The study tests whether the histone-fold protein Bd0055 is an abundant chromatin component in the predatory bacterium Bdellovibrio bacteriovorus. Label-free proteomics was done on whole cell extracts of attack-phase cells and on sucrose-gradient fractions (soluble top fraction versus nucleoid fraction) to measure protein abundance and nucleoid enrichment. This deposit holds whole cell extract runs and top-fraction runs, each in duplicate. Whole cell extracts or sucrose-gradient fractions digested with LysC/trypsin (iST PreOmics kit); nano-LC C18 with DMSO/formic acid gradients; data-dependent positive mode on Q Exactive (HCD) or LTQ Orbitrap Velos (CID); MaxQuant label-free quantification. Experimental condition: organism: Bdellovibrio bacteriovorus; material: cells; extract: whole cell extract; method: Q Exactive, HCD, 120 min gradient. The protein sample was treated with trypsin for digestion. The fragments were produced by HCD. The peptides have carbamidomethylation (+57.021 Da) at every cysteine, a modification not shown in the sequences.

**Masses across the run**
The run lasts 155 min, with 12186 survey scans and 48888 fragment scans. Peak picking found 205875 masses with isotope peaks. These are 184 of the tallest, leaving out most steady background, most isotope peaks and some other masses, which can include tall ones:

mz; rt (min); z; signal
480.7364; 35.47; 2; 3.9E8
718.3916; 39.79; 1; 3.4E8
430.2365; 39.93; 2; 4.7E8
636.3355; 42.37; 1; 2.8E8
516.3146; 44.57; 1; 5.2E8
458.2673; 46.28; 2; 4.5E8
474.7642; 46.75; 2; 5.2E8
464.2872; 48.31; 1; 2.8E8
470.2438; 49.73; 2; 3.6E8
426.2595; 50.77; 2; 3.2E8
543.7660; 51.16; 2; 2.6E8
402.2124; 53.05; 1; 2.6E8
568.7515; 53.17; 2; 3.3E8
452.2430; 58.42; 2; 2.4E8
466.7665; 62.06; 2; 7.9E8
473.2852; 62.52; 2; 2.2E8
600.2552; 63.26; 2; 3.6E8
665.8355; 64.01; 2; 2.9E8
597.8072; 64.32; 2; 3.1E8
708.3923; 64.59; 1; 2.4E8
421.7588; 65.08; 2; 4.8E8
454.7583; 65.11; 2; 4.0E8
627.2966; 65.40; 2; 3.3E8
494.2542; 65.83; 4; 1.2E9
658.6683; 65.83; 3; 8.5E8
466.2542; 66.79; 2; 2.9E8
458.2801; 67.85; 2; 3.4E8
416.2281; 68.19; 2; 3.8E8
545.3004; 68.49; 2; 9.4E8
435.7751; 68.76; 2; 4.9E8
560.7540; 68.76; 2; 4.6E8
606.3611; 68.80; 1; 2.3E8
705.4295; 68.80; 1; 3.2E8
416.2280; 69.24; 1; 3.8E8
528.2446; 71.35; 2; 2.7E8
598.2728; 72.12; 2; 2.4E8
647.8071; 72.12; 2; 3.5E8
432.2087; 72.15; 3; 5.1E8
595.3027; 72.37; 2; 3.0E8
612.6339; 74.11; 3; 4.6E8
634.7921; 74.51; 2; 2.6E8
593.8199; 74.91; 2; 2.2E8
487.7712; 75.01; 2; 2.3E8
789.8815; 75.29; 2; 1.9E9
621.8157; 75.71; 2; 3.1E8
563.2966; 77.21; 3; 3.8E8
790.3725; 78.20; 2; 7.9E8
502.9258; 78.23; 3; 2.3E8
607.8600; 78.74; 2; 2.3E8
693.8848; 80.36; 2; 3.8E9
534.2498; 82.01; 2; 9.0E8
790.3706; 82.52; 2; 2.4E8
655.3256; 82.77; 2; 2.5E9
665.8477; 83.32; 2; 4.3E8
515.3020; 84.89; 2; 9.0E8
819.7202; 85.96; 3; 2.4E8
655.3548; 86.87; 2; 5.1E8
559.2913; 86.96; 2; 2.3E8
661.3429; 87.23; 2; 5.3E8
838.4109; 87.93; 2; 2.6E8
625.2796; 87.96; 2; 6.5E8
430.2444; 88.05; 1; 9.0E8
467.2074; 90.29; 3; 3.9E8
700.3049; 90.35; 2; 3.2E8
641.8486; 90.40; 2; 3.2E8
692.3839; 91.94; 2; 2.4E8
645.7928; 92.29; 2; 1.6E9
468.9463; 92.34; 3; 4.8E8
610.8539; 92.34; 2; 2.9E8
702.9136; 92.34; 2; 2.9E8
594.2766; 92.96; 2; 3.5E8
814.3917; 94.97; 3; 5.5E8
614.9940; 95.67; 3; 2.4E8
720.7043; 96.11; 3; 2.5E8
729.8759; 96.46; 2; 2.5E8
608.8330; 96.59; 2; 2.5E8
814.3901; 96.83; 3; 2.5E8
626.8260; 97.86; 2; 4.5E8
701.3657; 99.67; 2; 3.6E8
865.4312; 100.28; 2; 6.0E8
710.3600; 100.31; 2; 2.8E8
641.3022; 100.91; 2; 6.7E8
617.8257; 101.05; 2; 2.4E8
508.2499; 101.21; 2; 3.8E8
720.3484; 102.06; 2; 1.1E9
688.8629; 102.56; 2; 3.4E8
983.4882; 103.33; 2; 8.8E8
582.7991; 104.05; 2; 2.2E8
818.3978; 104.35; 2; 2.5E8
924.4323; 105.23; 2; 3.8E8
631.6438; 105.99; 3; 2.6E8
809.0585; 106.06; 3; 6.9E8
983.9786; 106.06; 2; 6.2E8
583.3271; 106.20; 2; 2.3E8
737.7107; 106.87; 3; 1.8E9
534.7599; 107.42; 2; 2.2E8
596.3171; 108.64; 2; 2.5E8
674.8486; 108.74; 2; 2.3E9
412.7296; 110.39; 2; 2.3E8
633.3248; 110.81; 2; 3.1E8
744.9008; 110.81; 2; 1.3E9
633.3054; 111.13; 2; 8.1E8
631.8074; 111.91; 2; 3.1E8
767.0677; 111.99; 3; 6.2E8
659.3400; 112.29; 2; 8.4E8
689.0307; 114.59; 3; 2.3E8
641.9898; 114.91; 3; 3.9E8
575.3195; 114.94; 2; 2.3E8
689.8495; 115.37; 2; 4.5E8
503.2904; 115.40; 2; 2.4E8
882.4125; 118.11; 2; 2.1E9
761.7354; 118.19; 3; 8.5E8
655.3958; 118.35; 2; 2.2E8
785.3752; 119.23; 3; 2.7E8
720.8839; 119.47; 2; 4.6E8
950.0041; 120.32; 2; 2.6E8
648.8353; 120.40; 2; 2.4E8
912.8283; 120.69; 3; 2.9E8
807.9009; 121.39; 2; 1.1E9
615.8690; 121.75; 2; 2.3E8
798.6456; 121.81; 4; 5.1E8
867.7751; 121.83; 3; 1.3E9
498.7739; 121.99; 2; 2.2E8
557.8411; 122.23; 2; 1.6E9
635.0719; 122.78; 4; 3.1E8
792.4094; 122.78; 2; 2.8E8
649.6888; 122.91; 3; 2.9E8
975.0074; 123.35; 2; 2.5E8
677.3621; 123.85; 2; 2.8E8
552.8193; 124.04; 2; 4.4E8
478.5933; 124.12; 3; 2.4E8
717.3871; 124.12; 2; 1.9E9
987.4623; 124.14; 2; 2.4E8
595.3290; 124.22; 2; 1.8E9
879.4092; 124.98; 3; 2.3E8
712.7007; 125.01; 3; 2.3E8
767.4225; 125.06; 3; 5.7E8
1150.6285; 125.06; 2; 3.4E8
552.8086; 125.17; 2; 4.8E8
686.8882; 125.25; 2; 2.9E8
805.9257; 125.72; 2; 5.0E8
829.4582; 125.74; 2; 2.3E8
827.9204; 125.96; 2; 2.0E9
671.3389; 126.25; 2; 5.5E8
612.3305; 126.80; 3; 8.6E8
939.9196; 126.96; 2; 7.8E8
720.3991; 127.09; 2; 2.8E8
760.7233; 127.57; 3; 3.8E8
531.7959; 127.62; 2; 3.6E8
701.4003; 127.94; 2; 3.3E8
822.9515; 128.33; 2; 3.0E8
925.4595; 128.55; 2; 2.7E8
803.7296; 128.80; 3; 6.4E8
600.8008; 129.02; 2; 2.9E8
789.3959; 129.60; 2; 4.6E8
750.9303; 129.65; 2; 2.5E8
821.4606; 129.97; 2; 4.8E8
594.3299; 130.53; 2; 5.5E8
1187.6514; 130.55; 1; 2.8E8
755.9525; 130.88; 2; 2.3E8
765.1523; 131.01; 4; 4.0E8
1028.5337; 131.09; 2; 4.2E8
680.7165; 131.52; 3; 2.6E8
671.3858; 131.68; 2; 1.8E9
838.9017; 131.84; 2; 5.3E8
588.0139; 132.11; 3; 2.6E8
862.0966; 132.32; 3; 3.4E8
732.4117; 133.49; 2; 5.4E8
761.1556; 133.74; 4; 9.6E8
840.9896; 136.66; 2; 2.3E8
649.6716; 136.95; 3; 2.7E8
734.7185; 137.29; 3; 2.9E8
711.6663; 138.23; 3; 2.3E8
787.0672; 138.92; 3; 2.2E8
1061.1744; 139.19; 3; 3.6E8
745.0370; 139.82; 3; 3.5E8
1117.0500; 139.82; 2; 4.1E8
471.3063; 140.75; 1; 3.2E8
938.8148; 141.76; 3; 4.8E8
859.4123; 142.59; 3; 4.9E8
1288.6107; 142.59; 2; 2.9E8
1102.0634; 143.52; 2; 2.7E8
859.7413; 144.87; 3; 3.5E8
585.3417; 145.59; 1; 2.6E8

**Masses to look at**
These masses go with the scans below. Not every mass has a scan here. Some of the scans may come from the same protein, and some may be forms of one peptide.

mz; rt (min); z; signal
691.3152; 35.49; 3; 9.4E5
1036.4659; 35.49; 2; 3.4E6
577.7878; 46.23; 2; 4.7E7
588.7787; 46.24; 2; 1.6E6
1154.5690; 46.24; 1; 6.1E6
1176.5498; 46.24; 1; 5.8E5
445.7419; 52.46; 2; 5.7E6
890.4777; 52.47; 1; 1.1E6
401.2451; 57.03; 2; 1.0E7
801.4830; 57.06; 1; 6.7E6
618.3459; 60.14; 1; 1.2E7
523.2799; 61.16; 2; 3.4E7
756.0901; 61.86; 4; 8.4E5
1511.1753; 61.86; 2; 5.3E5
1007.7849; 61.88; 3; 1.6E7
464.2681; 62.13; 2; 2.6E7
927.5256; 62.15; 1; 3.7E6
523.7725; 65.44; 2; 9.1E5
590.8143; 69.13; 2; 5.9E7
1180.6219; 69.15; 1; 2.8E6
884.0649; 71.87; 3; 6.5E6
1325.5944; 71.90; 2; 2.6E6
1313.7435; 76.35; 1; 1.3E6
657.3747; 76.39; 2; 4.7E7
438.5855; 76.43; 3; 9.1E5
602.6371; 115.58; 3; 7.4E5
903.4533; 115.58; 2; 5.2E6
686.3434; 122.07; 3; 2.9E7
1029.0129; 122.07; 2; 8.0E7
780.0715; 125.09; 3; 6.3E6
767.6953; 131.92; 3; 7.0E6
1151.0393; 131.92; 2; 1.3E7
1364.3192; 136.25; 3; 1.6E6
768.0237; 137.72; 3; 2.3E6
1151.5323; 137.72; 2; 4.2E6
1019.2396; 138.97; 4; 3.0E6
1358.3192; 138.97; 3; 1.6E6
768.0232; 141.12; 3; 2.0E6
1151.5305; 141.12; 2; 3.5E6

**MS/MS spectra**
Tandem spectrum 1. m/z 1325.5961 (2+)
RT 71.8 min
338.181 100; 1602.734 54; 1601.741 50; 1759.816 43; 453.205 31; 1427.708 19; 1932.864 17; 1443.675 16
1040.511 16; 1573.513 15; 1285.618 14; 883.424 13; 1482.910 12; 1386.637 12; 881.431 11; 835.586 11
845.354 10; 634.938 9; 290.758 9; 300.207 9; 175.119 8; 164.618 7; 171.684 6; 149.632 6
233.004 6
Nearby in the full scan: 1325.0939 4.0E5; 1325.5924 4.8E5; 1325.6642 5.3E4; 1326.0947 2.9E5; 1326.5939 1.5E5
Peak assignments:
- y1, 175.119
- y2, 338.181
- y3, 453.205
- y10, 1040.511
- y13, 1285.618
- y14, 1386.637
- y15, 1443.675
- y17, 1601.741
- y19, 1759.816
- y17 isotope, 1602.734
Best candidate: VEDSGTETAGTGTGTGSTGTGGTTIDYR as its M+1 isotope
Estimated confidence: probable, 90%
Source protein: Uncharacterized protein (Bd2212, Q6ML11)

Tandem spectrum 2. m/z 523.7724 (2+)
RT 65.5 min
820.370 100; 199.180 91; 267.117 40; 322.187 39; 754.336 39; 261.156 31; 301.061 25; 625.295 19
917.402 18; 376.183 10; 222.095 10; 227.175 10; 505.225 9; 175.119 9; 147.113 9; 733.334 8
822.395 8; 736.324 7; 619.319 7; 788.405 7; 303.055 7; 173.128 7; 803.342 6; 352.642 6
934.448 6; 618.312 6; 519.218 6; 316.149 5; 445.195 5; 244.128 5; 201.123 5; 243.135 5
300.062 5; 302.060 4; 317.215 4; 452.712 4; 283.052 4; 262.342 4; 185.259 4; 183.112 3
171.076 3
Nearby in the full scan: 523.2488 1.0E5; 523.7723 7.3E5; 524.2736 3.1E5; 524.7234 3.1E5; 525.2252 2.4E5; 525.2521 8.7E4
Peak assignments:
- y1, 147.113
- y2, 261.156
- y3, 376.183
- y4, 505.225
- y5, 618.312
- y6, 733.334
- y7, 820.370
- b2, 227.175
- y2-17, 244.128
- y7-17, 803.342
- a2, 199.180
- int(IS-28), 173.128
- int(IS-18), 183.112
- int(IS), 201.123
- int(LE), 243.135
- int(ISD), 316.149
- int(SDLE), 445.195
Best candidate: LISDLEN[Deamidated]NK
Estimated confidence: confident, 98%
Source protein: Uncharacterized protein (Bd2212, Q6ML11)

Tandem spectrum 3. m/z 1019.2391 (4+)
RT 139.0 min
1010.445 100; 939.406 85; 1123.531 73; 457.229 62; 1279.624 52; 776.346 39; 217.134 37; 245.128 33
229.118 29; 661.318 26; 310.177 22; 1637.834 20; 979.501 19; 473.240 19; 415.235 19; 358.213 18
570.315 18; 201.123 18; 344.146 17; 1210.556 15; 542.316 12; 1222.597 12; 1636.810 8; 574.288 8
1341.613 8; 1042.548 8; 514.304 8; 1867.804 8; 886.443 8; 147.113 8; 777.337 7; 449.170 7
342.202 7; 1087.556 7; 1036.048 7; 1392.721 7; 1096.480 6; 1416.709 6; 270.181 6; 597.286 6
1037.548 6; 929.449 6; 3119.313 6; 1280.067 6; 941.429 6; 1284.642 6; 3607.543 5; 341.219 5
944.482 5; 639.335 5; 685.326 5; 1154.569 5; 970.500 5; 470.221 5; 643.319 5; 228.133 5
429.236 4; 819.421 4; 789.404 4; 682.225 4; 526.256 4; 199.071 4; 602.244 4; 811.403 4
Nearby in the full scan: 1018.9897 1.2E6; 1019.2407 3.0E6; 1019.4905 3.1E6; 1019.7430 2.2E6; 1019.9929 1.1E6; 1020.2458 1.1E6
Peak assignments:
- y1, 147.113
- y2, 310.177
- y3, 473.240
- y4, 574.288
- y5, 661.318
- y6, 776.346
- y7, 939.406
- y8, 1010.445
- y9, 1123.531
- y10, 1222.597
- y11, 1279.624
- y12, 1392.721
- y14, 1636.810
- b2, 229.118
- b3, 342.202
- b4, 457.229
- b5, 570.315
- b10, 1042.548
- b12, 1284.642
- b16^2, 886.443
- b6-18, 639.335
- b22-17^2, 1210.556
- a2, 201.123
- a4, 429.236
- a5, 542.316
- int(PF-28), 217.134
- int(VQ), 228.133
- int(PF), 245.128
- int(LGV), 270.181
- int(GVLA), 341.219
- int(DLD), 344.146
- int(PFL), 358.213
- int(PFLG), 415.235
- int(PFLGV), 514.304
Best candidate: LDLDISATNVQNMIDKN[Deamidated]GNYSEPFLGVLAYDSTYYK as its M+1 isotope
Estimated confidence: likely, 65%
Close rivals: LDLDISATNVQNMIDKNGN[Deamidated]YSEPFLGVLAYDSTYYK as its M+1 isotope (unlikely, 15%); anything else (unlikely, 20%)
Source protein: Uncharacterized protein (Bd2212, Q6ML11), if the peptide is right

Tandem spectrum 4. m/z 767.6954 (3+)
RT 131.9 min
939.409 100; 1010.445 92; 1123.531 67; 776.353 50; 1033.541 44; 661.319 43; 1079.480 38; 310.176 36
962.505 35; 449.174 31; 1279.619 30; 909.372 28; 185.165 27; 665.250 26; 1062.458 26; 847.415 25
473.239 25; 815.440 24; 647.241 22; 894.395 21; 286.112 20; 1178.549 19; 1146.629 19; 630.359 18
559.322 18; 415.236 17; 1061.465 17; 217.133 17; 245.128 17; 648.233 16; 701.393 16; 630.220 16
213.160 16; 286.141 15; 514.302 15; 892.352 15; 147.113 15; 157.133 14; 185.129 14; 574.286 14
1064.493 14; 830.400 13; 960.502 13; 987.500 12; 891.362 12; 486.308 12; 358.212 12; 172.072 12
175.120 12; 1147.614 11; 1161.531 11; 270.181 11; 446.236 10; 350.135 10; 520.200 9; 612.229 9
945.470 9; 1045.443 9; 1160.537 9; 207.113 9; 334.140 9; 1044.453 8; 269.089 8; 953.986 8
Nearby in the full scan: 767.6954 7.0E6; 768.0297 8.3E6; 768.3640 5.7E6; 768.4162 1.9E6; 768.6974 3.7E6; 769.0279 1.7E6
Peak assignments:
- y1, 147.113
- y2, 310.176
- y3, 473.239
- y4, 574.286
- y5, 661.319
- y7, 939.409
- y8, 1010.445
- y9, 1123.531
- y11, 1279.619
- b2, 172.072
- b3, 286.112
- b4, 449.174
- b6, 665.250
- b8, 909.372
- b10, 1079.480
- b11, 1178.549
- b3-17, 269.089
- b6-18, 647.241
- b8-18, 891.362
- b8-17, 892.352
- b10-18, 1061.465
- b10-17, 1062.458
- b11-18, 1160.537
- int(LA-28), 157.133
- int(LA), 185.129
- int(PF-28), 217.133
- int(PF), 245.128
- int(LGV), 270.181
- int(AYD), 350.135
- int(PFL), 358.212
- int(PFLG), 415.236
- int(PFLGV), 514.302
- b11-18 isotope, 1161.531
Best candidate: NGNYSEPFLGVLAYDSTYYK
Estimated confidence: confident, 99%
Source protein: Uncharacterized protein (Bd2212, Q6ML11)
Likely interfering peptide: VISEIASQTNLLAFNAAIEAAR (3+), giving y1 175.120, b2 213.160, y4 446.236, y5 559.322, y6 630.359, y7 701.393, y8 815.440, y9 962.505, y10 1033.541, y11 1146.629

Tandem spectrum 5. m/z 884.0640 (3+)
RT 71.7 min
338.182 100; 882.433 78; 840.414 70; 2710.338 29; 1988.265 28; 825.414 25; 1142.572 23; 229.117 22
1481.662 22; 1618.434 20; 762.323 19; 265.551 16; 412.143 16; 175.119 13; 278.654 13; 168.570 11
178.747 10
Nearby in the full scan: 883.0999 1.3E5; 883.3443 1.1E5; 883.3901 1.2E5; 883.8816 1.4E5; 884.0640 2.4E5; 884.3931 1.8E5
Peak assignments:
- y1, 175.119
- y2, 338.182
- y7, 825.414
- y8, 882.433
- b2, 229.117
Best candidate: VEDSGTETAGTGTGTGSTGTGGTTIDYR as its M+1 isotope
Estimated confidence: possible, 60%
Close rivals: anything else (possible, 40%)
Source protein: Uncharacterized protein (Bd2212, Q6ML11), if the peptide is right

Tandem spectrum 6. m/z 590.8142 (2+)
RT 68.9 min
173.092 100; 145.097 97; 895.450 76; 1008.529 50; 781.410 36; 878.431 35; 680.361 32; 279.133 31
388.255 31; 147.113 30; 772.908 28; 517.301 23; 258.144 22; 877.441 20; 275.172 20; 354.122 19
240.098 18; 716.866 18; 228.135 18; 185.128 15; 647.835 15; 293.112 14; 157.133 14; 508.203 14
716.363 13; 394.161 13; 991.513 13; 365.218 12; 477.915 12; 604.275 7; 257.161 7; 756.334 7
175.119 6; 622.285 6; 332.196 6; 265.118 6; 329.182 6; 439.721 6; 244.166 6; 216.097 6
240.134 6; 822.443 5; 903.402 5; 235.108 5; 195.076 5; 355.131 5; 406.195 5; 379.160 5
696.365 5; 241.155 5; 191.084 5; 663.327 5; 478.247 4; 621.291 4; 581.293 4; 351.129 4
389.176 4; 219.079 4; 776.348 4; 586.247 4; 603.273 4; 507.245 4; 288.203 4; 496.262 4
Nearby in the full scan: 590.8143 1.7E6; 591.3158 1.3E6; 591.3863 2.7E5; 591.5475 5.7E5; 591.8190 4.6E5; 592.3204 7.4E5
Peak assignments:
- y1, 147.113
- y2, 275.172
- y3, 388.255
- y4, 517.301
- y5, 680.361
- y6, 781.410
- y7, 895.450
- y8, 1008.529
- b2, 173.092
- y2-18, 257.161
- y2-17, 258.144
- y7-18, 877.441
- y7-17, 878.431
- y8-17, 991.513
- y8-17^2, 496.262
- b7-17, 776.348
- a2, 145.097
- int(AL-28), 157.133
- int(AL), 185.128
- int(NT), 216.097
- int(LN), 228.135
- int(TY), 265.118
- int(YE), 293.112
- int(LNT), 329.182
- int(NTY), 379.160
- int(TYE), 394.161
- int(YEL), 406.195
- int(TYEL), 507.245
- int(NTYE), 508.203
Best candidate: TALNTYELQK
Estimated confidence: confident, 99%
Source protein: Uncharacterized protein (Bd2212, Q6ML11)

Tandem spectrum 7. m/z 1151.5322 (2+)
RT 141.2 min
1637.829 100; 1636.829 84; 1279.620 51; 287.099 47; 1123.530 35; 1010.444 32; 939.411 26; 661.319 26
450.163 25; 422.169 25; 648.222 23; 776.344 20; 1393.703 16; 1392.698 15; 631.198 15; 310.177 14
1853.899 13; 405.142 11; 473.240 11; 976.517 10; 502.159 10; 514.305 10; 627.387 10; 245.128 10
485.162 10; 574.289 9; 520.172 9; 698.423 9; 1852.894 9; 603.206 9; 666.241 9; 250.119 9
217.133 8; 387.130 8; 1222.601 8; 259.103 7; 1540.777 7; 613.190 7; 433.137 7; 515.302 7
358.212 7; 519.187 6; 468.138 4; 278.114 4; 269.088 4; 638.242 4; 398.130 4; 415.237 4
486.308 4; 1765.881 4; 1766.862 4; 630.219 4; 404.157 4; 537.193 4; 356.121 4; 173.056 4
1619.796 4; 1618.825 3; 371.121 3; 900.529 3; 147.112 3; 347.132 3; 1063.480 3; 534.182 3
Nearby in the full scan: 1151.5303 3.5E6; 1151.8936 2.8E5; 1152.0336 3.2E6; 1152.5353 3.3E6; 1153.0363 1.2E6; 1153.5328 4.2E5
Relative to scan 4, the neutral mass is about 0.99 Da heavier. Shared peaks include scan 4's y2, y3, y4, y5, y7, y8, y9 and y11. Moved by the same mass: scan 4's b2 to 173.056, b3 to 287.099, b4 to 450.163, b6 to 666.241.
Peak assignments:
- y1, 147.112
- y2, 310.177
- y3, 473.240
- y4, 574.289
- y5, 661.319
- y6, 776.344
- y7, 939.411
- y8, 1010.444
- y9, 1123.530
- y10, 1222.601
- y11, 1279.620
- y12, 1392.698
- y14, 1636.829
- y15, 1765.881
- y16, 1852.894
- b2, 173.056
- b3, 287.099
- b4, 450.163
- b5, 537.193
- b6, 666.241
- y14-18, 1618.825
- y14-17, 1619.796
- b3-18, 269.088
- b4-17, 433.137
- b5-18, 519.187
- b5-17, 520.172
- b6-18, 648.222
- a3, 259.103
- a4, 422.169
- a6, 638.242
- int(PF-28), 217.133
- int(PF), 245.128
- int(NY-28), 250.119
- int(NY), 278.114
- int(PFL), 358.212
- int(PFLG), 415.237
- int(PFLGV), 514.305
- int(PFLGVL), 627.387
- y12 isotope, 1393.703
- y14 isotope, 1637.829
- y16 isotope, 1853.899
Best candidate: N[Deamidated]GNYSEPFLGVLAYDSTYYK
Estimated confidence: probable, 90%
Close rivals: NGN[Deamidated]YSEPFLGVLAYDSTYYK (unlikely, 5%)
Too few site-determining ions to place the modification firmly.
Source protein: Uncharacterized protein (Bd2212, Q6ML11)

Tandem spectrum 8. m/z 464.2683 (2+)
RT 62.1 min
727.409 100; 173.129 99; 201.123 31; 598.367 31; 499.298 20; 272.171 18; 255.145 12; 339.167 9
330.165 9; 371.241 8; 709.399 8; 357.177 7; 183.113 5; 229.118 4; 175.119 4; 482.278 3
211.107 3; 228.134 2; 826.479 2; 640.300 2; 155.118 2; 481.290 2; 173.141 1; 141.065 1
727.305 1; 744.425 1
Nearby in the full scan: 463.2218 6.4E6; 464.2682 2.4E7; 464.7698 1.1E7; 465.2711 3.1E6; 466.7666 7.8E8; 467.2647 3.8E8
Peak assignments:
- y1, 175.119
- y2, 272.171
- y3, 371.241
- y4, 499.298
- y5, 598.367
- y6, 727.409
- y7, 826.479
- b2, 201.123
- b3, 330.165
- y2-17, 255.145
- y4-18, 481.290
- y6-18, 709.399
- b2-18, 183.113
- a2, 173.129
- int(VE-18), 211.107
- int(VQ), 228.134
- int(VE), 229.118
- int(EVQ-18), 339.167
- int(EVQ), 357.177
Best candidate: TVEVQVPR
Estimated confidence: confident, 99%
Source protein: Uncharacterized protein (Bd2212, Q6ML11)

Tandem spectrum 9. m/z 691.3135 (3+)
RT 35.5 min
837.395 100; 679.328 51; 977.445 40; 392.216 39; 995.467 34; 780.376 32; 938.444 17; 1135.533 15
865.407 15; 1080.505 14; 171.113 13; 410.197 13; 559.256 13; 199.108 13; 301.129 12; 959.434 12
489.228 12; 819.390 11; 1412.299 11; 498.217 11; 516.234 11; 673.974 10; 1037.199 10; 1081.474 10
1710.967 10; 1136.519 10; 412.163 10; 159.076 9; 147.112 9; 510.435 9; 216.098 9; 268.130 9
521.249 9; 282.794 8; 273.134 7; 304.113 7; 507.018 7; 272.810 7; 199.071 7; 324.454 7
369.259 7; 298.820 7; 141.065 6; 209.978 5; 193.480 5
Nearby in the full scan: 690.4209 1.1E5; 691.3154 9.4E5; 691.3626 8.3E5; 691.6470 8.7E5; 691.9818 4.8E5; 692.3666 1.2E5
Peak assignments:
- y1, 147.112
- y4, 392.216
- y7, 679.328
- y8, 780.376
- y9, 837.395
- y10, 938.444
- y11, 995.467
- b2, 199.108
- b5, 516.234
- y9-18, 819.390
- y9-18^2, 410.197
- y11-18, 977.445
- y11-18^2, 489.228
- y13-18, 1135.533
- y13-17, 1136.519
- b3-18, 268.130
- b5-18, 498.217
- a2, 171.113
- int(GT-18), 141.065
- int(GT), 159.076
- int(GTG), 216.098
Best candidate: PTSTESGTGTGTGTGTGTESGTK
Estimated confidence: probable, 90%
Source protein: Uncharacterized protein (Bd2212, Q6ML11)

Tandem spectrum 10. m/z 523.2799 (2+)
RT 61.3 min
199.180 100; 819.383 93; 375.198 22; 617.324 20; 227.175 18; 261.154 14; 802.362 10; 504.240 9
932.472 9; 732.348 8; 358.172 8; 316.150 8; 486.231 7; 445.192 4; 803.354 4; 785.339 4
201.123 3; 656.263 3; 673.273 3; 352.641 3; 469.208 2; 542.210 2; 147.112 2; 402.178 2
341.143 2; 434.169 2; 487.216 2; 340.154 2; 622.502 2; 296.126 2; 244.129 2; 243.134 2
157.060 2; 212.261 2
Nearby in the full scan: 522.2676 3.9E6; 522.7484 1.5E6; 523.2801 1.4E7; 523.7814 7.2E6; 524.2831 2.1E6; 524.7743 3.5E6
Against scan 2, the neutral mass is about 0.98 Da lighter. Shared peaks include scan 2's b2, y1 and y2. Shifted by that mass: that scan's y3 to 375.198, y4 to 504.240, y5 to 617.324, y6 to 732.348, y7 to 819.383.
Peak assignments:
- y1, 147.112
- y2, 261.154
- y3, 375.198
- y4, 504.240
- y5, 617.324
- y6, 732.348
- y7, 819.383
- y8, 932.472
- b2, 227.175
- y2-17, 244.129
- y3-17, 358.172
- y4-18, 486.231
- y4-17, 487.216
- y7-17, 802.362
- a2, 199.180
- int(IS), 201.123
- int(LE), 243.134
- int(ISD), 316.150
- int(SDLE), 445.192
Best candidate: LISDLENNK
Estimated confidence: confident, 99%
Source protein: Uncharacterized protein (Bd2212, Q6ML11)

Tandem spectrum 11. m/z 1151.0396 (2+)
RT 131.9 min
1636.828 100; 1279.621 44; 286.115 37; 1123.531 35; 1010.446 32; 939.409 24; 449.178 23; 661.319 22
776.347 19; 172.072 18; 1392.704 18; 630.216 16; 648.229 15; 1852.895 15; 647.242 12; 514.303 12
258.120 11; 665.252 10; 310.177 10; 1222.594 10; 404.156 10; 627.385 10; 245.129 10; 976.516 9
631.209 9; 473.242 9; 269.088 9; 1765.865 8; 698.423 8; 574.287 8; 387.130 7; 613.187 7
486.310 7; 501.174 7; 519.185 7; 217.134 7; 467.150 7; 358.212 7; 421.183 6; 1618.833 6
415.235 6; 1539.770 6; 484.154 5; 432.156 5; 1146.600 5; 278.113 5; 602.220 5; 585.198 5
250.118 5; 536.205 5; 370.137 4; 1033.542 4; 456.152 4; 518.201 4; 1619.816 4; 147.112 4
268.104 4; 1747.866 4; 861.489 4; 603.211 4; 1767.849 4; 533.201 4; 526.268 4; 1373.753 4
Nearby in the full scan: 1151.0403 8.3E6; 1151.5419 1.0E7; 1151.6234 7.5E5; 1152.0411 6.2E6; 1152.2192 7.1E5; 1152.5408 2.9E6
Same neutral mass as scan 4, at another charge and at about the same time. Recurring here: that scan's y2, y3, y4, y5, y7, y8, y9 and y11.
Peak assignments:
- y1, 147.112
- y2, 310.177
- y3, 473.242
- y4, 574.287
- y5, 661.319
- y6, 776.347
- y7, 939.409
- y8, 1010.446
- y9, 1123.531
- y10, 1222.594
- y11, 1279.621
- y12, 1392.704
- y13, 1539.770
- y14, 1636.828
- y15, 1765.865
- y16, 1852.895
- b2, 172.072
- b3, 286.115
- b4, 449.178
- b5, 536.205
- b6, 665.252
- y15-18, 1747.866
- b3-18, 268.104
- b3-17, 269.088
- b4-17, 432.156
- b5-18, 518.201
- b5-17, 519.185
- b6-18, 647.242
- b6-17, 648.229
- a3, 258.120
- a4, 421.183
- int(PF-28), 217.134
- int(PF), 245.129
- int(NY-28), 250.118
- int(NY), 278.113
- int(PFL), 358.212
- int(PFLG), 415.235
- int(PFLGV), 514.303
- int(PFLGVL), 627.385
Best candidate: NGNYSEPFLGVLAYDSTYYK
Estimated confidence: confident, 99%
Source protein: Uncharacterized protein (Bd2212, Q6ML11)

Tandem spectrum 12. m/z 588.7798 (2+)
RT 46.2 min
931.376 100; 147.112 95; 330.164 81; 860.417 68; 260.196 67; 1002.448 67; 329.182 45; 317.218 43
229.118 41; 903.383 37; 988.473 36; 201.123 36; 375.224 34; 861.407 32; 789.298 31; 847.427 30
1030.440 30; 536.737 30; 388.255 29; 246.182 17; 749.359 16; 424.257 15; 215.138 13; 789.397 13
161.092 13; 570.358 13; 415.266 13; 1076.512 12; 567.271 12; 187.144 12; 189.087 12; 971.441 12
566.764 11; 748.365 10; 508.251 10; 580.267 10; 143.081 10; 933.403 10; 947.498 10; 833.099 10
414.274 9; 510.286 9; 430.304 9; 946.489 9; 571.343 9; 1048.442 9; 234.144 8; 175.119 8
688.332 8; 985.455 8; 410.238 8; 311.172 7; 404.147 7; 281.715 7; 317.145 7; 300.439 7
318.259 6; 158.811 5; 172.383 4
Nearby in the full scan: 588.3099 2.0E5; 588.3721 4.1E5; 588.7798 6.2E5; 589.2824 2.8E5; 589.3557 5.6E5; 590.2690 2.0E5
Peak assignments:
- y1, 147.112
- y2, 246.182
- y3, 317.218
- y4, 388.255
- y6, 688.332
- y8, 860.417
- y9, 988.473
- b2, 189.087
- b3, 317.145
- b7, 789.298
- b9, 931.376
- b10, 1030.440
- y9-17, 971.441
- a2, 161.092
- a9, 903.383
- a10, 1002.448
- p-17^2, 580.267
Best candidate: TSQATYDAAVK with a sodium ion in place of a proton (+21.982 Da); the site is not settled
Estimated confidence: probable, 90%
Source protein: Uncharacterized protein (Bd2212, Q6ML11)

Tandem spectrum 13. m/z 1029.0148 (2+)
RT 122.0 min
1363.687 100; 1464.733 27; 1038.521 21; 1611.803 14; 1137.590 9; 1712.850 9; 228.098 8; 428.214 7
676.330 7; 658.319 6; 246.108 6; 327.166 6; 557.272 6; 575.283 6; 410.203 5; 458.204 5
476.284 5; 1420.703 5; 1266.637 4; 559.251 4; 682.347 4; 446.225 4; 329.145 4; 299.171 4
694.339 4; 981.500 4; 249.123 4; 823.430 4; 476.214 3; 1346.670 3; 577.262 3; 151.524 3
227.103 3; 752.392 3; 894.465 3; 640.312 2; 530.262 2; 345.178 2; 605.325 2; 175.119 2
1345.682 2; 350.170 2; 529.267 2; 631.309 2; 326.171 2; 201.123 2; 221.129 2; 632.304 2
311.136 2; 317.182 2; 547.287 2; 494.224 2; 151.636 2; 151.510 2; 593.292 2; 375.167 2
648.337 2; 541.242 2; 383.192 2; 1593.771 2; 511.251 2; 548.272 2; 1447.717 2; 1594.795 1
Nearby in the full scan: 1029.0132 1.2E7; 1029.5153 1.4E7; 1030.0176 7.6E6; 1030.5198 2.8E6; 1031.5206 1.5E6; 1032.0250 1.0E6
Peak assignments:
- y1, 175.119
- y4, 476.284
- y5, 605.325
- y6, 752.392
- y7, 823.430
- y8, 894.465
- y9, 981.500
- y10, 1038.521
- y11, 1137.590
- y12, 1266.637
- y13, 1363.687
- y13^2, 682.347
- y14, 1464.733
- y15, 1611.803
- y16, 1712.850
- b3, 246.108
- b4, 345.178
- b5, 446.225
- b6, 593.292
- b7, 694.339
- y10-17^2, 511.251
- y13-18, 1345.682
- y13-17, 1346.670
- y14-17, 1447.717
- b3-18, 228.098
- b4-18, 327.166
- b5-18, 428.214
- b6-18, 575.283
- b7-18, 676.330
- a4, 317.182
- int(TV), 201.123
- int(TF-28), 221.129
- int(PE), 227.103
- int(TF), 249.123
- int(PEV), 326.171
- int(TFT), 350.170
- int(PEVG), 383.192
Best candidate: SGTVTFTPEVGSAAFETSLR
Estimated confidence: confident, 99%
Source protein: Uncharacterized protein (Bd2212, Q6ML11)

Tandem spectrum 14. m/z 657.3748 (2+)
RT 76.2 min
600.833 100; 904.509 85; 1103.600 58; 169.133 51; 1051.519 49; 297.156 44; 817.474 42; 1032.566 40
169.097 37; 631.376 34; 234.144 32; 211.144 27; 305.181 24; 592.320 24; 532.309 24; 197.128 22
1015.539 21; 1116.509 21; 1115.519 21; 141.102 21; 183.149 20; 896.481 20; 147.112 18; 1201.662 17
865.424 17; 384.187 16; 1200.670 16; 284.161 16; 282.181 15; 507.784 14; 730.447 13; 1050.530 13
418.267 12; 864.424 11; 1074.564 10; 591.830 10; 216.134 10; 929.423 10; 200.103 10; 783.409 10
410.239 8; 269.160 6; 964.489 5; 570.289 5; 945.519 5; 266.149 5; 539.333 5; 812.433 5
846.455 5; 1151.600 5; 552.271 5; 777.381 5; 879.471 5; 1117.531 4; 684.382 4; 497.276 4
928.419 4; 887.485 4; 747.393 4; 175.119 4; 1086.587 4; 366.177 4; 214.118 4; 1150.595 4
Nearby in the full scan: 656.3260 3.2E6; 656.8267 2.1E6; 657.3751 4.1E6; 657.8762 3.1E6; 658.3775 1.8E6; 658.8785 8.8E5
Peak assignments:
- y1, 147.112
- y2, 234.144
- y3, 305.181
- y4, 418.267
- y5, 532.309
- y6, 631.376
- y7, 730.447
- y8, 817.474
- y9, 904.509
- y10, 1032.566
- y11, 1103.600
- y12^2, 600.833
- b2, 211.144
- b3, 282.181
- b4, 410.239
- b5, 497.276
- b9, 896.481
- y2-18, 216.134
- y9-17, 887.485
- y10-17, 1015.539
- y10-18^2, 507.784
- y11-17, 1086.587
- y12-18^2, 591.830
- y12-17^2, 592.320
- a2, 183.149
- int(PA-28), 141.102
- int(PA), 169.097
- int(AQ), 200.103
- int(VN), 214.118
- int(PAQ), 297.156
- int(PAQS), 384.187
- int(PAQSSV), 570.289
Best candidate: IPAQSSVVNLASK
Estimated confidence: confident, 99%
Source protein: Uncharacterized protein (Bd2212, Q6ML11)

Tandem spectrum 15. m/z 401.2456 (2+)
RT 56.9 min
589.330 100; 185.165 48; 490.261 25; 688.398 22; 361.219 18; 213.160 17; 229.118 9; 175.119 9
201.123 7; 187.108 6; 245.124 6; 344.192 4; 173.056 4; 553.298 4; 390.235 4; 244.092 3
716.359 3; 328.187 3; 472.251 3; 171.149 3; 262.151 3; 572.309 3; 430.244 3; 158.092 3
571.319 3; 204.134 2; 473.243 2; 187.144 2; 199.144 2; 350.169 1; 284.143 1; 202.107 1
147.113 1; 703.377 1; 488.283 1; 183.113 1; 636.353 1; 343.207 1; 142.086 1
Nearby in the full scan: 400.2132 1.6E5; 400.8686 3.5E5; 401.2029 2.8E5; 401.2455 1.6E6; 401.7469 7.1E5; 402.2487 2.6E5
Peak assignments:
- y1, 175.119
- y2, 262.151
- y3, 361.219
- y4, 490.261
- y5, 589.330
- y6, 688.398
- b2, 213.160
- y1-17, 158.092
- y2-17, 245.124
- y3-18, 343.207
- y3-17, 344.192
- y4-18, 472.251
- y5-18, 571.319
- y5-17, 572.309
- a2, 185.165
- int(VV-28), 171.149
- int(VS), 187.108
- int(VV), 199.144
- int(VE-28), 201.123
- int(VE), 229.118
- int(VVE), 328.187
Best candidate: IVVEVSR
Estimated confidence: confident, 99%
Source protein: Uncharacterized protein (Bd2212, Q6ML11)

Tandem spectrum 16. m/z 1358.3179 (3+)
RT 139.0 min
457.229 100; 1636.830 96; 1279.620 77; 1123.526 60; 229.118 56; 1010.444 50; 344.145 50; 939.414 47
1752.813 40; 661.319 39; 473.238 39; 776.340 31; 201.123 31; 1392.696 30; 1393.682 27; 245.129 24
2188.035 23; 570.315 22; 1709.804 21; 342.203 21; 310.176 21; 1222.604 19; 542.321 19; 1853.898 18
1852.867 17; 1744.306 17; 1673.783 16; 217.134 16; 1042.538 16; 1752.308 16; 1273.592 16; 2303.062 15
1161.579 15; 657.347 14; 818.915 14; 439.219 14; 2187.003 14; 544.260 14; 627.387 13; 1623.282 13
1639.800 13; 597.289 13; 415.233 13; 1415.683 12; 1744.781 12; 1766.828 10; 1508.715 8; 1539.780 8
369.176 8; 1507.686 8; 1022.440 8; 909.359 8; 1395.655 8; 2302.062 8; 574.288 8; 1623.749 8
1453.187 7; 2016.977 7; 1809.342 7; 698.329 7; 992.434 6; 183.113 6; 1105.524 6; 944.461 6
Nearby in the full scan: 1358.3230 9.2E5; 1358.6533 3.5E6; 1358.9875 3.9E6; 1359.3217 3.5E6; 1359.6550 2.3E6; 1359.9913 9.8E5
Compared with scan 7, the neutral mass is about 1770.88 Da heavier. Shared peaks include scan 7's y7, y8, y9, y10, y11, y12, y14 and y16.
Peak assignments:
- y2, 310.176
- y3, 473.238
- y4, 574.288
- y5, 661.319
- y6, 776.340
- y7, 939.414
- y8, 1010.444
- y9, 1123.526
- y10, 1222.604
- y11, 1279.620
- y12, 1392.696
- y13, 1539.780
- y14, 1636.830
- y14^2, 818.915
- y16, 1852.867
- y19, 2187.003
- y20, 2302.062
- y31^2, 1752.308
- b2, 229.118
- b3, 342.203
- b4, 457.229
- b5, 570.315
- b6, 657.347
- b10, 1042.538
- b13, 1415.683
- y8-18, 992.434
- y9-18, 1105.524
- y26-17^2, 1507.686
- b4-18, 439.219
- a2, 201.123
- a5, 542.321
- int(PF-28), 217.134
- int(PF), 245.129
- int(DLD), 344.145
- int(PFLG), 415.233
- int(PFLGVL), 627.387
- y31^2 isotope, 1752.813
- y20 isotope, 2303.062
Best candidate: LDLDISATNVQNMIDKN[Deamidated]GNYSEPFLGVLAYDSTYYK
Estimated confidence: likely, 70%
Close rivals: LDLDISATNVQNMIDKNGN[Deamidated]YSEPFLGVLAYDSTYYK (unlikely, 20%)
Source protein: Uncharacterized protein (Bd2212, Q6ML11)

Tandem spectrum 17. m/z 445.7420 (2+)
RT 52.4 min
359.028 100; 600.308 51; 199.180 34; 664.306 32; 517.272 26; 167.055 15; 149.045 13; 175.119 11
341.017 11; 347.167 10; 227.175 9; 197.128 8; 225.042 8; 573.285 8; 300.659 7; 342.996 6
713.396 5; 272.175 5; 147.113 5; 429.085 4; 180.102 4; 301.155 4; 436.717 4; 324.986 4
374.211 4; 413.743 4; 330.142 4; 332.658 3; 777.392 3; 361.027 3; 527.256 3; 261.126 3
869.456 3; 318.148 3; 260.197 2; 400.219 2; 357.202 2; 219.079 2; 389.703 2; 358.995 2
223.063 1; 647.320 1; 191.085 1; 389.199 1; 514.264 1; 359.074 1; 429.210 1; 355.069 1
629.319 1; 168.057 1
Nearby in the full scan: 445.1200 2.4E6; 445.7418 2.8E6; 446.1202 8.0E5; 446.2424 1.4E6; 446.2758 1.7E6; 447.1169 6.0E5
Peak assignments:
- y1, 175.119
- y3, 347.167
- y5, 517.272
- y6, 664.306
- y6^2, 332.658
- y7, 777.392
- y7^2, 389.199
- b2, 227.175
- b3, 374.211
- y3-17, 330.142
- y4-17, 429.210
- y6-64, 600.308
- y6-64^2, 300.659
- y7-64, 713.396
- y7-64^2, 357.202
- a2, 199.180
- p-64^2, 413.743
- int(M[Oxidation]AV), 318.148
Best candidate: LIM[Oxidation]AVGDR
Estimated confidence: confident, 99%
Source protein: Uncharacterized protein (Bd2212, Q6ML11)

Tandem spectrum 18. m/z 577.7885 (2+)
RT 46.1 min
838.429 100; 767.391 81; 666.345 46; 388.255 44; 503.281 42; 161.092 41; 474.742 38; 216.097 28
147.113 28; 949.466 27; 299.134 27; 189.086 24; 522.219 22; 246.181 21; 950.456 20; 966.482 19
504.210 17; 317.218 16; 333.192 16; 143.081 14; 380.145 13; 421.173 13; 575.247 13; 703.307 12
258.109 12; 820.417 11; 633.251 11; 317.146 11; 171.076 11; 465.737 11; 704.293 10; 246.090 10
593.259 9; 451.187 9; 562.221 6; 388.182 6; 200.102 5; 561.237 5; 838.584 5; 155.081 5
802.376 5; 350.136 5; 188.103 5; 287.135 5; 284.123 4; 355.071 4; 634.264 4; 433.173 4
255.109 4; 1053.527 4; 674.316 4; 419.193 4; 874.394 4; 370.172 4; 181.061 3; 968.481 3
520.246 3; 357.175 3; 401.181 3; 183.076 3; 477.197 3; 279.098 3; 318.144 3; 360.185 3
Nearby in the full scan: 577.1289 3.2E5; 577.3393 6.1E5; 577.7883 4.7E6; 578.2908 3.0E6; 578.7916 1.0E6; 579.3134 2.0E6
Relative to scan 12, this peptide measures about 21.98 Da lighter. Shared peaks include scan 12's b2, b3, y1, y2, y3 and y4. Shifted by that mass: that scan's y6 to 666.345, y8 to 838.429, y9 to 966.482.
Peak assignments:
- y1, 147.113
- y2, 246.181
- y3, 317.218
- y4, 388.255
- y5, 503.281
- y6, 666.345
- y7, 767.391
- y8, 838.429
- y9, 966.482
- y10, 1053.527
- b2, 189.086
- b3, 317.146
- b4, 388.182
- y8-18, 820.417
- y9-17, 949.466
- y9-18^2, 474.742
- b2-18, 171.076
- b3-18, 299.134
- b4-18, 370.172
- a2, 161.092
- a4, 360.185
- int(AA), 143.081
- int(SQ-28), 188.103
- int(QA), 200.102
- int(SQ), 216.097
- int(DAA), 258.109
- int(YD), 279.098
- int(SQA), 287.135
- int(YDA), 350.136
- int(DAAV), 357.175
- int(TYD), 380.145
- int(YDAA), 421.173
Best candidate: TSQATYDAAVK
Estimated confidence: confident, 99%
Source protein: Uncharacterized protein (Bd2212, Q6ML11)

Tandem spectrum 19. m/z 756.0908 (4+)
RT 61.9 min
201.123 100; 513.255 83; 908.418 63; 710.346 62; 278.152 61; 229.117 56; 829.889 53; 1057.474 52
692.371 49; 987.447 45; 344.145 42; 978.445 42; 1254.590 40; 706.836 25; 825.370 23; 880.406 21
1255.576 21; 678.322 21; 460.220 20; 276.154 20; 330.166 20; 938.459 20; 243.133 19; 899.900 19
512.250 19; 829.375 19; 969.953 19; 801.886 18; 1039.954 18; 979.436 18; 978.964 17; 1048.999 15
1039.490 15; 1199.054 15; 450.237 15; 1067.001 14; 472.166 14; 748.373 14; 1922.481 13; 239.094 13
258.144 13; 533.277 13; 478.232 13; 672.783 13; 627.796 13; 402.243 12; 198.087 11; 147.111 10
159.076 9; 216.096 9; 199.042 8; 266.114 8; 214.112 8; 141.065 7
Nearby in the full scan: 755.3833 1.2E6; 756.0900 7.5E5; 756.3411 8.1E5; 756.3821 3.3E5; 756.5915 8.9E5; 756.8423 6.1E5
Peak assignments:
- y1, 147.111
- y2, 276.154
- y5, 710.346
- y6, 825.370
- y7, 938.459
- y8, 1039.490
- y11, 1254.590
- y11^2, 627.796
- y12^2, 678.322
- y13^2, 706.836
- y16^2, 829.375
- y18^2, 908.418
- y20^2, 987.447
- b2, 229.117
- b3, 344.145
- y2-18, 258.144
- y18-17^2, 899.900
- y20-18^2, 978.445
- y22-18^2, 1057.474
- a2, 201.123
- int(GT-18), 141.065
- int(GT), 159.076
- int(GTG-18), 198.087
- int(GTG), 216.096
- int(TID), 330.166
Best candidate: VEDSGTETAGTGTGTGSTGTGGTTIDYRDEK
Estimated confidence: probable, 90%
Source protein: Uncharacterized protein (Bd2212, Q6ML11)

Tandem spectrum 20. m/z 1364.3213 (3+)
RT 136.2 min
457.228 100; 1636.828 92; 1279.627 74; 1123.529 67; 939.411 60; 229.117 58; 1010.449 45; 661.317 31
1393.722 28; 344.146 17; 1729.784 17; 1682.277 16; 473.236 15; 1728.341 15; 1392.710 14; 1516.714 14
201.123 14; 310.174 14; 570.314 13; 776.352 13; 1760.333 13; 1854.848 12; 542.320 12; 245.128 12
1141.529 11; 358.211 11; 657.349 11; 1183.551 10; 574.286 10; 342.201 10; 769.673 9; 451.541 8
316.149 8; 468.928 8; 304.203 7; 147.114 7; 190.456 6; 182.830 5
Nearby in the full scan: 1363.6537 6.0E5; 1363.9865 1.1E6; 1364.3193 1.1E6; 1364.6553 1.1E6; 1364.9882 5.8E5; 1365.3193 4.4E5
Peak assignments:
- y1, 147.114
- y2, 310.174
- y3, 473.236
- y4, 574.286
- y5, 661.317
- y6, 776.352
- y7, 939.411
- y8, 1010.449
- y9, 1123.529
- y11, 1279.627
- y12, 1392.710
- y14, 1636.828
- y31^2, 1760.333
- b2, 229.117
- b3, 342.201
- b4, 457.228
- b5, 570.314
- b6, 657.349
- a2, 201.123
- a5, 542.320
- int(PF), 245.128
- int(DIS), 316.149
- int(DLD), 344.146
- int(PFL), 358.211
- y12 isotope, 1393.722
Best candidate: LDLDISATNVQNM[Oxidation]IDKN[Deamidated]GNYSEPFLGVLAYDSTYYK as its M+2 isotope
Estimated confidence: possible, 50%
Close rivals: LDLDISATNVQNM[Oxidation]IDKNGN[Deamidated]YSEPFLGVLAYDSTYYK as its M+2 isotope (unlikely, 10%); LDLDISATNVQN[Deamidated]M[Oxidation]IDKNGNYSEPFLGVLAYDSTYYK as its M+2 isotope (unlikely, 10%); LDLDISATN[Deamidated]VQNM[Oxidation]IDKNGNYSEPFLGVLAYDSTYYK as its M+2 isotope (unlikely, 10%); anything else (unlikely, 20%)
Source protein: Uncharacterized protein (Bd2212, Q6ML11), if the peptide is right

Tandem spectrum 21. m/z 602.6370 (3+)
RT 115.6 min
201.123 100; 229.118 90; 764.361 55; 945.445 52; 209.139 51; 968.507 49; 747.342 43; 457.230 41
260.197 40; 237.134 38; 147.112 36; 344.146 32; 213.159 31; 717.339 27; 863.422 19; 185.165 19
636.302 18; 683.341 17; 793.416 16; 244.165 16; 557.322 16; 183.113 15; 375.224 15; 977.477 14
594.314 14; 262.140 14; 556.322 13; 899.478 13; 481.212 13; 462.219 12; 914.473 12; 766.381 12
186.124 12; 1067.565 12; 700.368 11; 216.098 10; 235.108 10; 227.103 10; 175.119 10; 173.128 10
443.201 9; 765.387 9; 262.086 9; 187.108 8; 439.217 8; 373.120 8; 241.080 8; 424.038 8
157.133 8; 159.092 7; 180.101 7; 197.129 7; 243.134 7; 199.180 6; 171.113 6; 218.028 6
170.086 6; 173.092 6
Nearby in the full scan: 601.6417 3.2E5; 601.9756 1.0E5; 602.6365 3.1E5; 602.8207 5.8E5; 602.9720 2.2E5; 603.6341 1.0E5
Peak assignments:
- y1, 147.112
- y2, 262.140
- y3, 375.224
- y5, 636.302
- y6, 764.361
- y7, 863.422
- y8, 977.477
- b2, 229.118
- b4, 457.230
- b4-18, 439.217
- a2, 201.123
- int(DLD), 344.146
Best candidate: LDLDISATNVQNM[Oxidation]IDK
Estimated confidence: confident, 99%
Source protein: Uncharacterized protein (Bd2212, Q6ML11)

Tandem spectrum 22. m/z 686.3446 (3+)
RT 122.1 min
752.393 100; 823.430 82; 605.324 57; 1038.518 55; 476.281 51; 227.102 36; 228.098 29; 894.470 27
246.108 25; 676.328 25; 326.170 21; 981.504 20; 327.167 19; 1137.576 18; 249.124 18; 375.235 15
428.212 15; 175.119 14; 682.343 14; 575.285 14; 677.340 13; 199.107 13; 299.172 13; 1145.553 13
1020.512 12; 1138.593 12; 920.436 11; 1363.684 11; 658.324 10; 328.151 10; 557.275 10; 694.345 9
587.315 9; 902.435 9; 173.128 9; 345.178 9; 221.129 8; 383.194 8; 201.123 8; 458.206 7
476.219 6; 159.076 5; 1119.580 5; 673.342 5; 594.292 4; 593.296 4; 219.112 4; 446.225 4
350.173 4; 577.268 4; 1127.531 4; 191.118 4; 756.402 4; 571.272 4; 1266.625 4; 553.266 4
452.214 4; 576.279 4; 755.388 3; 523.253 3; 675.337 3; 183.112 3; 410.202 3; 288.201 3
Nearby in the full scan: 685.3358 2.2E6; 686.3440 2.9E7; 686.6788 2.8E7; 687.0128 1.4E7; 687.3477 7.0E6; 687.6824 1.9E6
Same neutral mass as scan 13, at another charge and at about the same time. The peaks in common include that scan's y7, y8, y9, y10, y11, y12, y13 and y13^2.
Peak assignments:
- y1, 175.119
- y2, 288.201
- y3, 375.235
- y4, 476.281
- y5, 605.324
- y6, 752.393
- y7, 823.430
- y8, 894.470
- y9, 981.504
- y10, 1038.518
- y11, 1137.576
- y12, 1266.625
- y13, 1363.684
- y13^2, 682.343
- b3, 246.108
- b4, 345.178
- b5, 446.225
- b6, 593.296
- b7, 694.345
- b9, 920.436
- y5-18, 587.315
- y10-18, 1020.512
- y11-18, 1119.580
- y13-18^2, 673.342
- b3-18, 228.098
- b4-18, 327.167
- b5-18, 428.212
- b6-18, 575.285
- b7-18, 676.328
- b9-18, 902.435
- b12-18, 1145.553
- int(GT), 159.076
- int(TV-28), 173.128
- int(TV-18), 183.112
- int(AF-28), 191.118
- int(TP), 199.107
- int(TV), 201.123
- int(AF), 219.112
- int(TF-28), 221.129
- int(PE), 227.102
- int(TF), 249.124
- int(PEV), 326.170
- int(TPE), 328.151
- int(TFT), 350.173
- int(PEVG), 383.194
Best candidate: SGTVTFTPEVGSAAFETSLR
Estimated confidence: confident, 99%
Source protein: Uncharacterized protein (Bd2212, Q6ML11)

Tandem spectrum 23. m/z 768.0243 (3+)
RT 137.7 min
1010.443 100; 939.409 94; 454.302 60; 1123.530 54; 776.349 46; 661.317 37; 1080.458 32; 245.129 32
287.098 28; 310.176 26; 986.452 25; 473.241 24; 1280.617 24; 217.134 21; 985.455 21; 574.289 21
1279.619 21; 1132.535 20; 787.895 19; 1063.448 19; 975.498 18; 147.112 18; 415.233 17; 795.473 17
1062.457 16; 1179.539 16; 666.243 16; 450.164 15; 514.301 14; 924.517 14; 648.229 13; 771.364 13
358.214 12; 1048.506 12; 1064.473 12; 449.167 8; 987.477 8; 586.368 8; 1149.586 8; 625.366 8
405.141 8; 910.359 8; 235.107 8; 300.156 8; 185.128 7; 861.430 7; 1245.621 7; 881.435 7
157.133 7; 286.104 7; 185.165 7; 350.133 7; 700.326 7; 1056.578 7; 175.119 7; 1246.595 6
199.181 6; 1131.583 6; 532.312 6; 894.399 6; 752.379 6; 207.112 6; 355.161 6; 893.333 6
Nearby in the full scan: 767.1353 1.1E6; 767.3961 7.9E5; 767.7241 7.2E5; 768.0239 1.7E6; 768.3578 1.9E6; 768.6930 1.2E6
The same neutral mass as scan 7, in a different charge state, but 3 min earlier. The peaks in common include that scan's y3, y4, y5, y6, y7, y8, y9 and y11.
Peak assignments:
- y1, 147.112
- y2, 310.176
- y3, 473.241
- y4, 574.289
- y5, 661.317
- y6, 776.349
- y7, 939.409
- y8, 1010.443
- y9, 1123.530
- y11, 1279.619
- b3, 287.098
- b4, 450.164
- b6, 666.243
- b8, 910.359
- b10, 1080.458
- b11, 1179.539
- b6-18, 648.229
- b8-17, 893.333
- b10-18, 1062.457
- b10-17, 1063.448
- int(LA-28), 157.133
- int(LA), 185.128
- int(AY-28), 207.112
- int(PF-28), 217.134
- int(AY), 235.107
- int(PF), 245.129
- int(AYD), 350.133
- int(PFL), 358.214
- int(PFLG), 415.233
- int(PFLGV), 514.301
- y11 isotope, 1280.617
Best candidate: N[Deamidated]GNYSEPFLGVLAYDSTYYK
Estimated confidence: probable, 90%
Close rivals: NGN[Deamidated]YSEPFLGVLAYDSTYYK (unlikely, 5%)
Too few site-determining ions to place the modification firmly.
Source protein: Uncharacterized protein (Bd2212, Q6ML11)

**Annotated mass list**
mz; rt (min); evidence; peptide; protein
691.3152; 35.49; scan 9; PTSTESGTGTGTGTGTGTESGTK; Uncharacterized protein (Q6ML11)
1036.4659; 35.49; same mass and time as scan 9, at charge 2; PTSTESGTGTGTGTGTGTESGTK; Uncharacterized protein (Q6ML11)
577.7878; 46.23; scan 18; TSQATYDAAVK; Uncharacterized protein (Q6ML11)
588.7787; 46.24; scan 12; TSQATYDAAVK + a sodium ion in place of a proton (+21.982 Da) (site open); Uncharacterized protein (Q6ML11)
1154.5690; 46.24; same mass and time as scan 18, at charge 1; TSQATYDAAVK; Uncharacterized protein (Q6ML11)
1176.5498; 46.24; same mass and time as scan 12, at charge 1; TSQATYDAAVK plus a sodium ion in place of a proton (+21.982 Da), site not determined; Uncharacterized protein (Q6ML11)
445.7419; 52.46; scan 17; LIM[Oxidation]AVGDR; Uncharacterized protein (Q6ML11)
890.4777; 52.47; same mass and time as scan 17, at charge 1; LIM[Oxidation]AVGDR; Uncharacterized protein (Q6ML11)
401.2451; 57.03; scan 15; IVVEVSR; Uncharacterized protein (Q6ML11)
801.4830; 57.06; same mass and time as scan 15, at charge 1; IVVEVSR; Uncharacterized protein (Q6ML11)
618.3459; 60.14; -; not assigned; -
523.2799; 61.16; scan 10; LISDLENNK; Uncharacterized protein (Q6ML11)
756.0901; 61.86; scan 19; VEDSGTETAGTGTGTGSTGTGGTTIDYRDEK; Uncharacterized protein (Q6ML11)
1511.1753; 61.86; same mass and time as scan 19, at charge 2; VEDSGTETAGTGTGTGSTGTGGTTIDYRDEK; Uncharacterized protein (Q6ML11)
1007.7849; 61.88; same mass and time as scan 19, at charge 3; VEDSGTETAGTGTGTGSTGTGGTTIDYRDEK; Uncharacterized protein (Q6ML11)
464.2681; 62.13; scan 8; TVEVQVPR; Uncharacterized protein (Q6ML11)
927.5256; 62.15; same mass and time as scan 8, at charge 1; TVEVQVPR; Uncharacterized protein (Q6ML11)
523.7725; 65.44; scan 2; LISDLEN[Deamidated]NK; Uncharacterized protein (Q6ML11)
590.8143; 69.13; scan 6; TALNTYELQK; Uncharacterized protein (Q6ML11)
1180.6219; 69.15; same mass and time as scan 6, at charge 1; TALNTYELQK; Uncharacterized protein (Q6ML11)
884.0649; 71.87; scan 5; VEDSGTETAGTGTGTGSTGTGGTTIDYR as its M+1 isotope (uncertain); Uncharacterized protein (Q6ML11), if the peptide is right
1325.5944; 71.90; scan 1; VEDSGTETAGTGTGTGSTGTGGTTIDYR as its M+1 isotope; Uncharacterized protein (Q6ML11)
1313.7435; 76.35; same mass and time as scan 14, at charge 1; IPAQSSVVNLASK; Uncharacterized protein (Q6ML11)
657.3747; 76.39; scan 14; IPAQSSVVNLASK; Uncharacterized protein (Q6ML11)
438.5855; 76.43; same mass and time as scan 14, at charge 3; IPAQSSVVNLASK; Uncharacterized protein (Q6ML11)
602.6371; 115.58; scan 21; LDLDISATNVQNM[Oxidation]IDK; Uncharacterized protein (Q6ML11)
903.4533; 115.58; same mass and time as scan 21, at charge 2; LDLDISATNVQNM[Oxidation]IDK; Uncharacterized protein (Q6ML11)
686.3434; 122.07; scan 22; SGTVTFTPEVGSAAFETSLR; Uncharacterized protein (Q6ML11)
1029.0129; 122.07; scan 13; SGTVTFTPEVGSAAFETSLR; Uncharacterized protein (Q6ML11)
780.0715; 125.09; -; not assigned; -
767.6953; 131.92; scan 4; NGNYSEPFLGVLAYDSTYYK; Uncharacterized protein (Q6ML11)
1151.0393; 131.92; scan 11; NGNYSEPFLGVLAYDSTYYK; Uncharacterized protein (Q6ML11)
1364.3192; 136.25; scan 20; LDLDISATNVQNM[Oxidation]IDKN[Deamidated]GNYSEPFLGVLAYDSTYYK as its M+2 isotope (uncertain); Uncharacterized protein (Q6ML11), if the peptide is right
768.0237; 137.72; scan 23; N[Deamidated]GNYSEPFLGVLAYDSTYYK (site uncertain); Uncharacterized protein (Q6ML11)
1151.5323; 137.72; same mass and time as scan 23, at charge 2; N[Deamidated]GNYSEPFLGVLAYDSTYYK (site uncertain); Uncharacterized protein (Q6ML11)
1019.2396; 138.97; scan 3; LDLDISATNVQNMIDKN[Deamidated]GNYSEPFLGVLAYDSTYYK as its M+1 isotope (uncertain); Uncharacterized protein (Q6ML11), if the peptide is right
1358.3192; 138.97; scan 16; LDLDISATNVQNMIDKN[Deamidated]GNYSEPFLGVLAYDSTYYK (uncertain); Uncharacterized protein (Q6ML11)
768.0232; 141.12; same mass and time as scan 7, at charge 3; N[Deamidated]GNYSEPFLGVLAYDSTYYK (site uncertain); Uncharacterized protein (Q6ML11)
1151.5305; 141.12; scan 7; N[Deamidated]GNYSEPFLGVLAYDSTYYK (site uncertain); Uncharacterized protein (Q6ML11)

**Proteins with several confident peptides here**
- Scans 1, 2, 4, 6, 7, 8, 9, 10, 11, 12, 13, 14, 15, 16, 17, 18, 19, 21, 22 and 23: 14 peptides of Uncharacterized protein (Bd2212, Q6ML11). These scans cover residues 456-491, 496-506, 539-561, 572-602, 617-638, 645-654, 660-666 and 676-711 of its 995 residues. Scans 3, 5 and 20 may belong here too.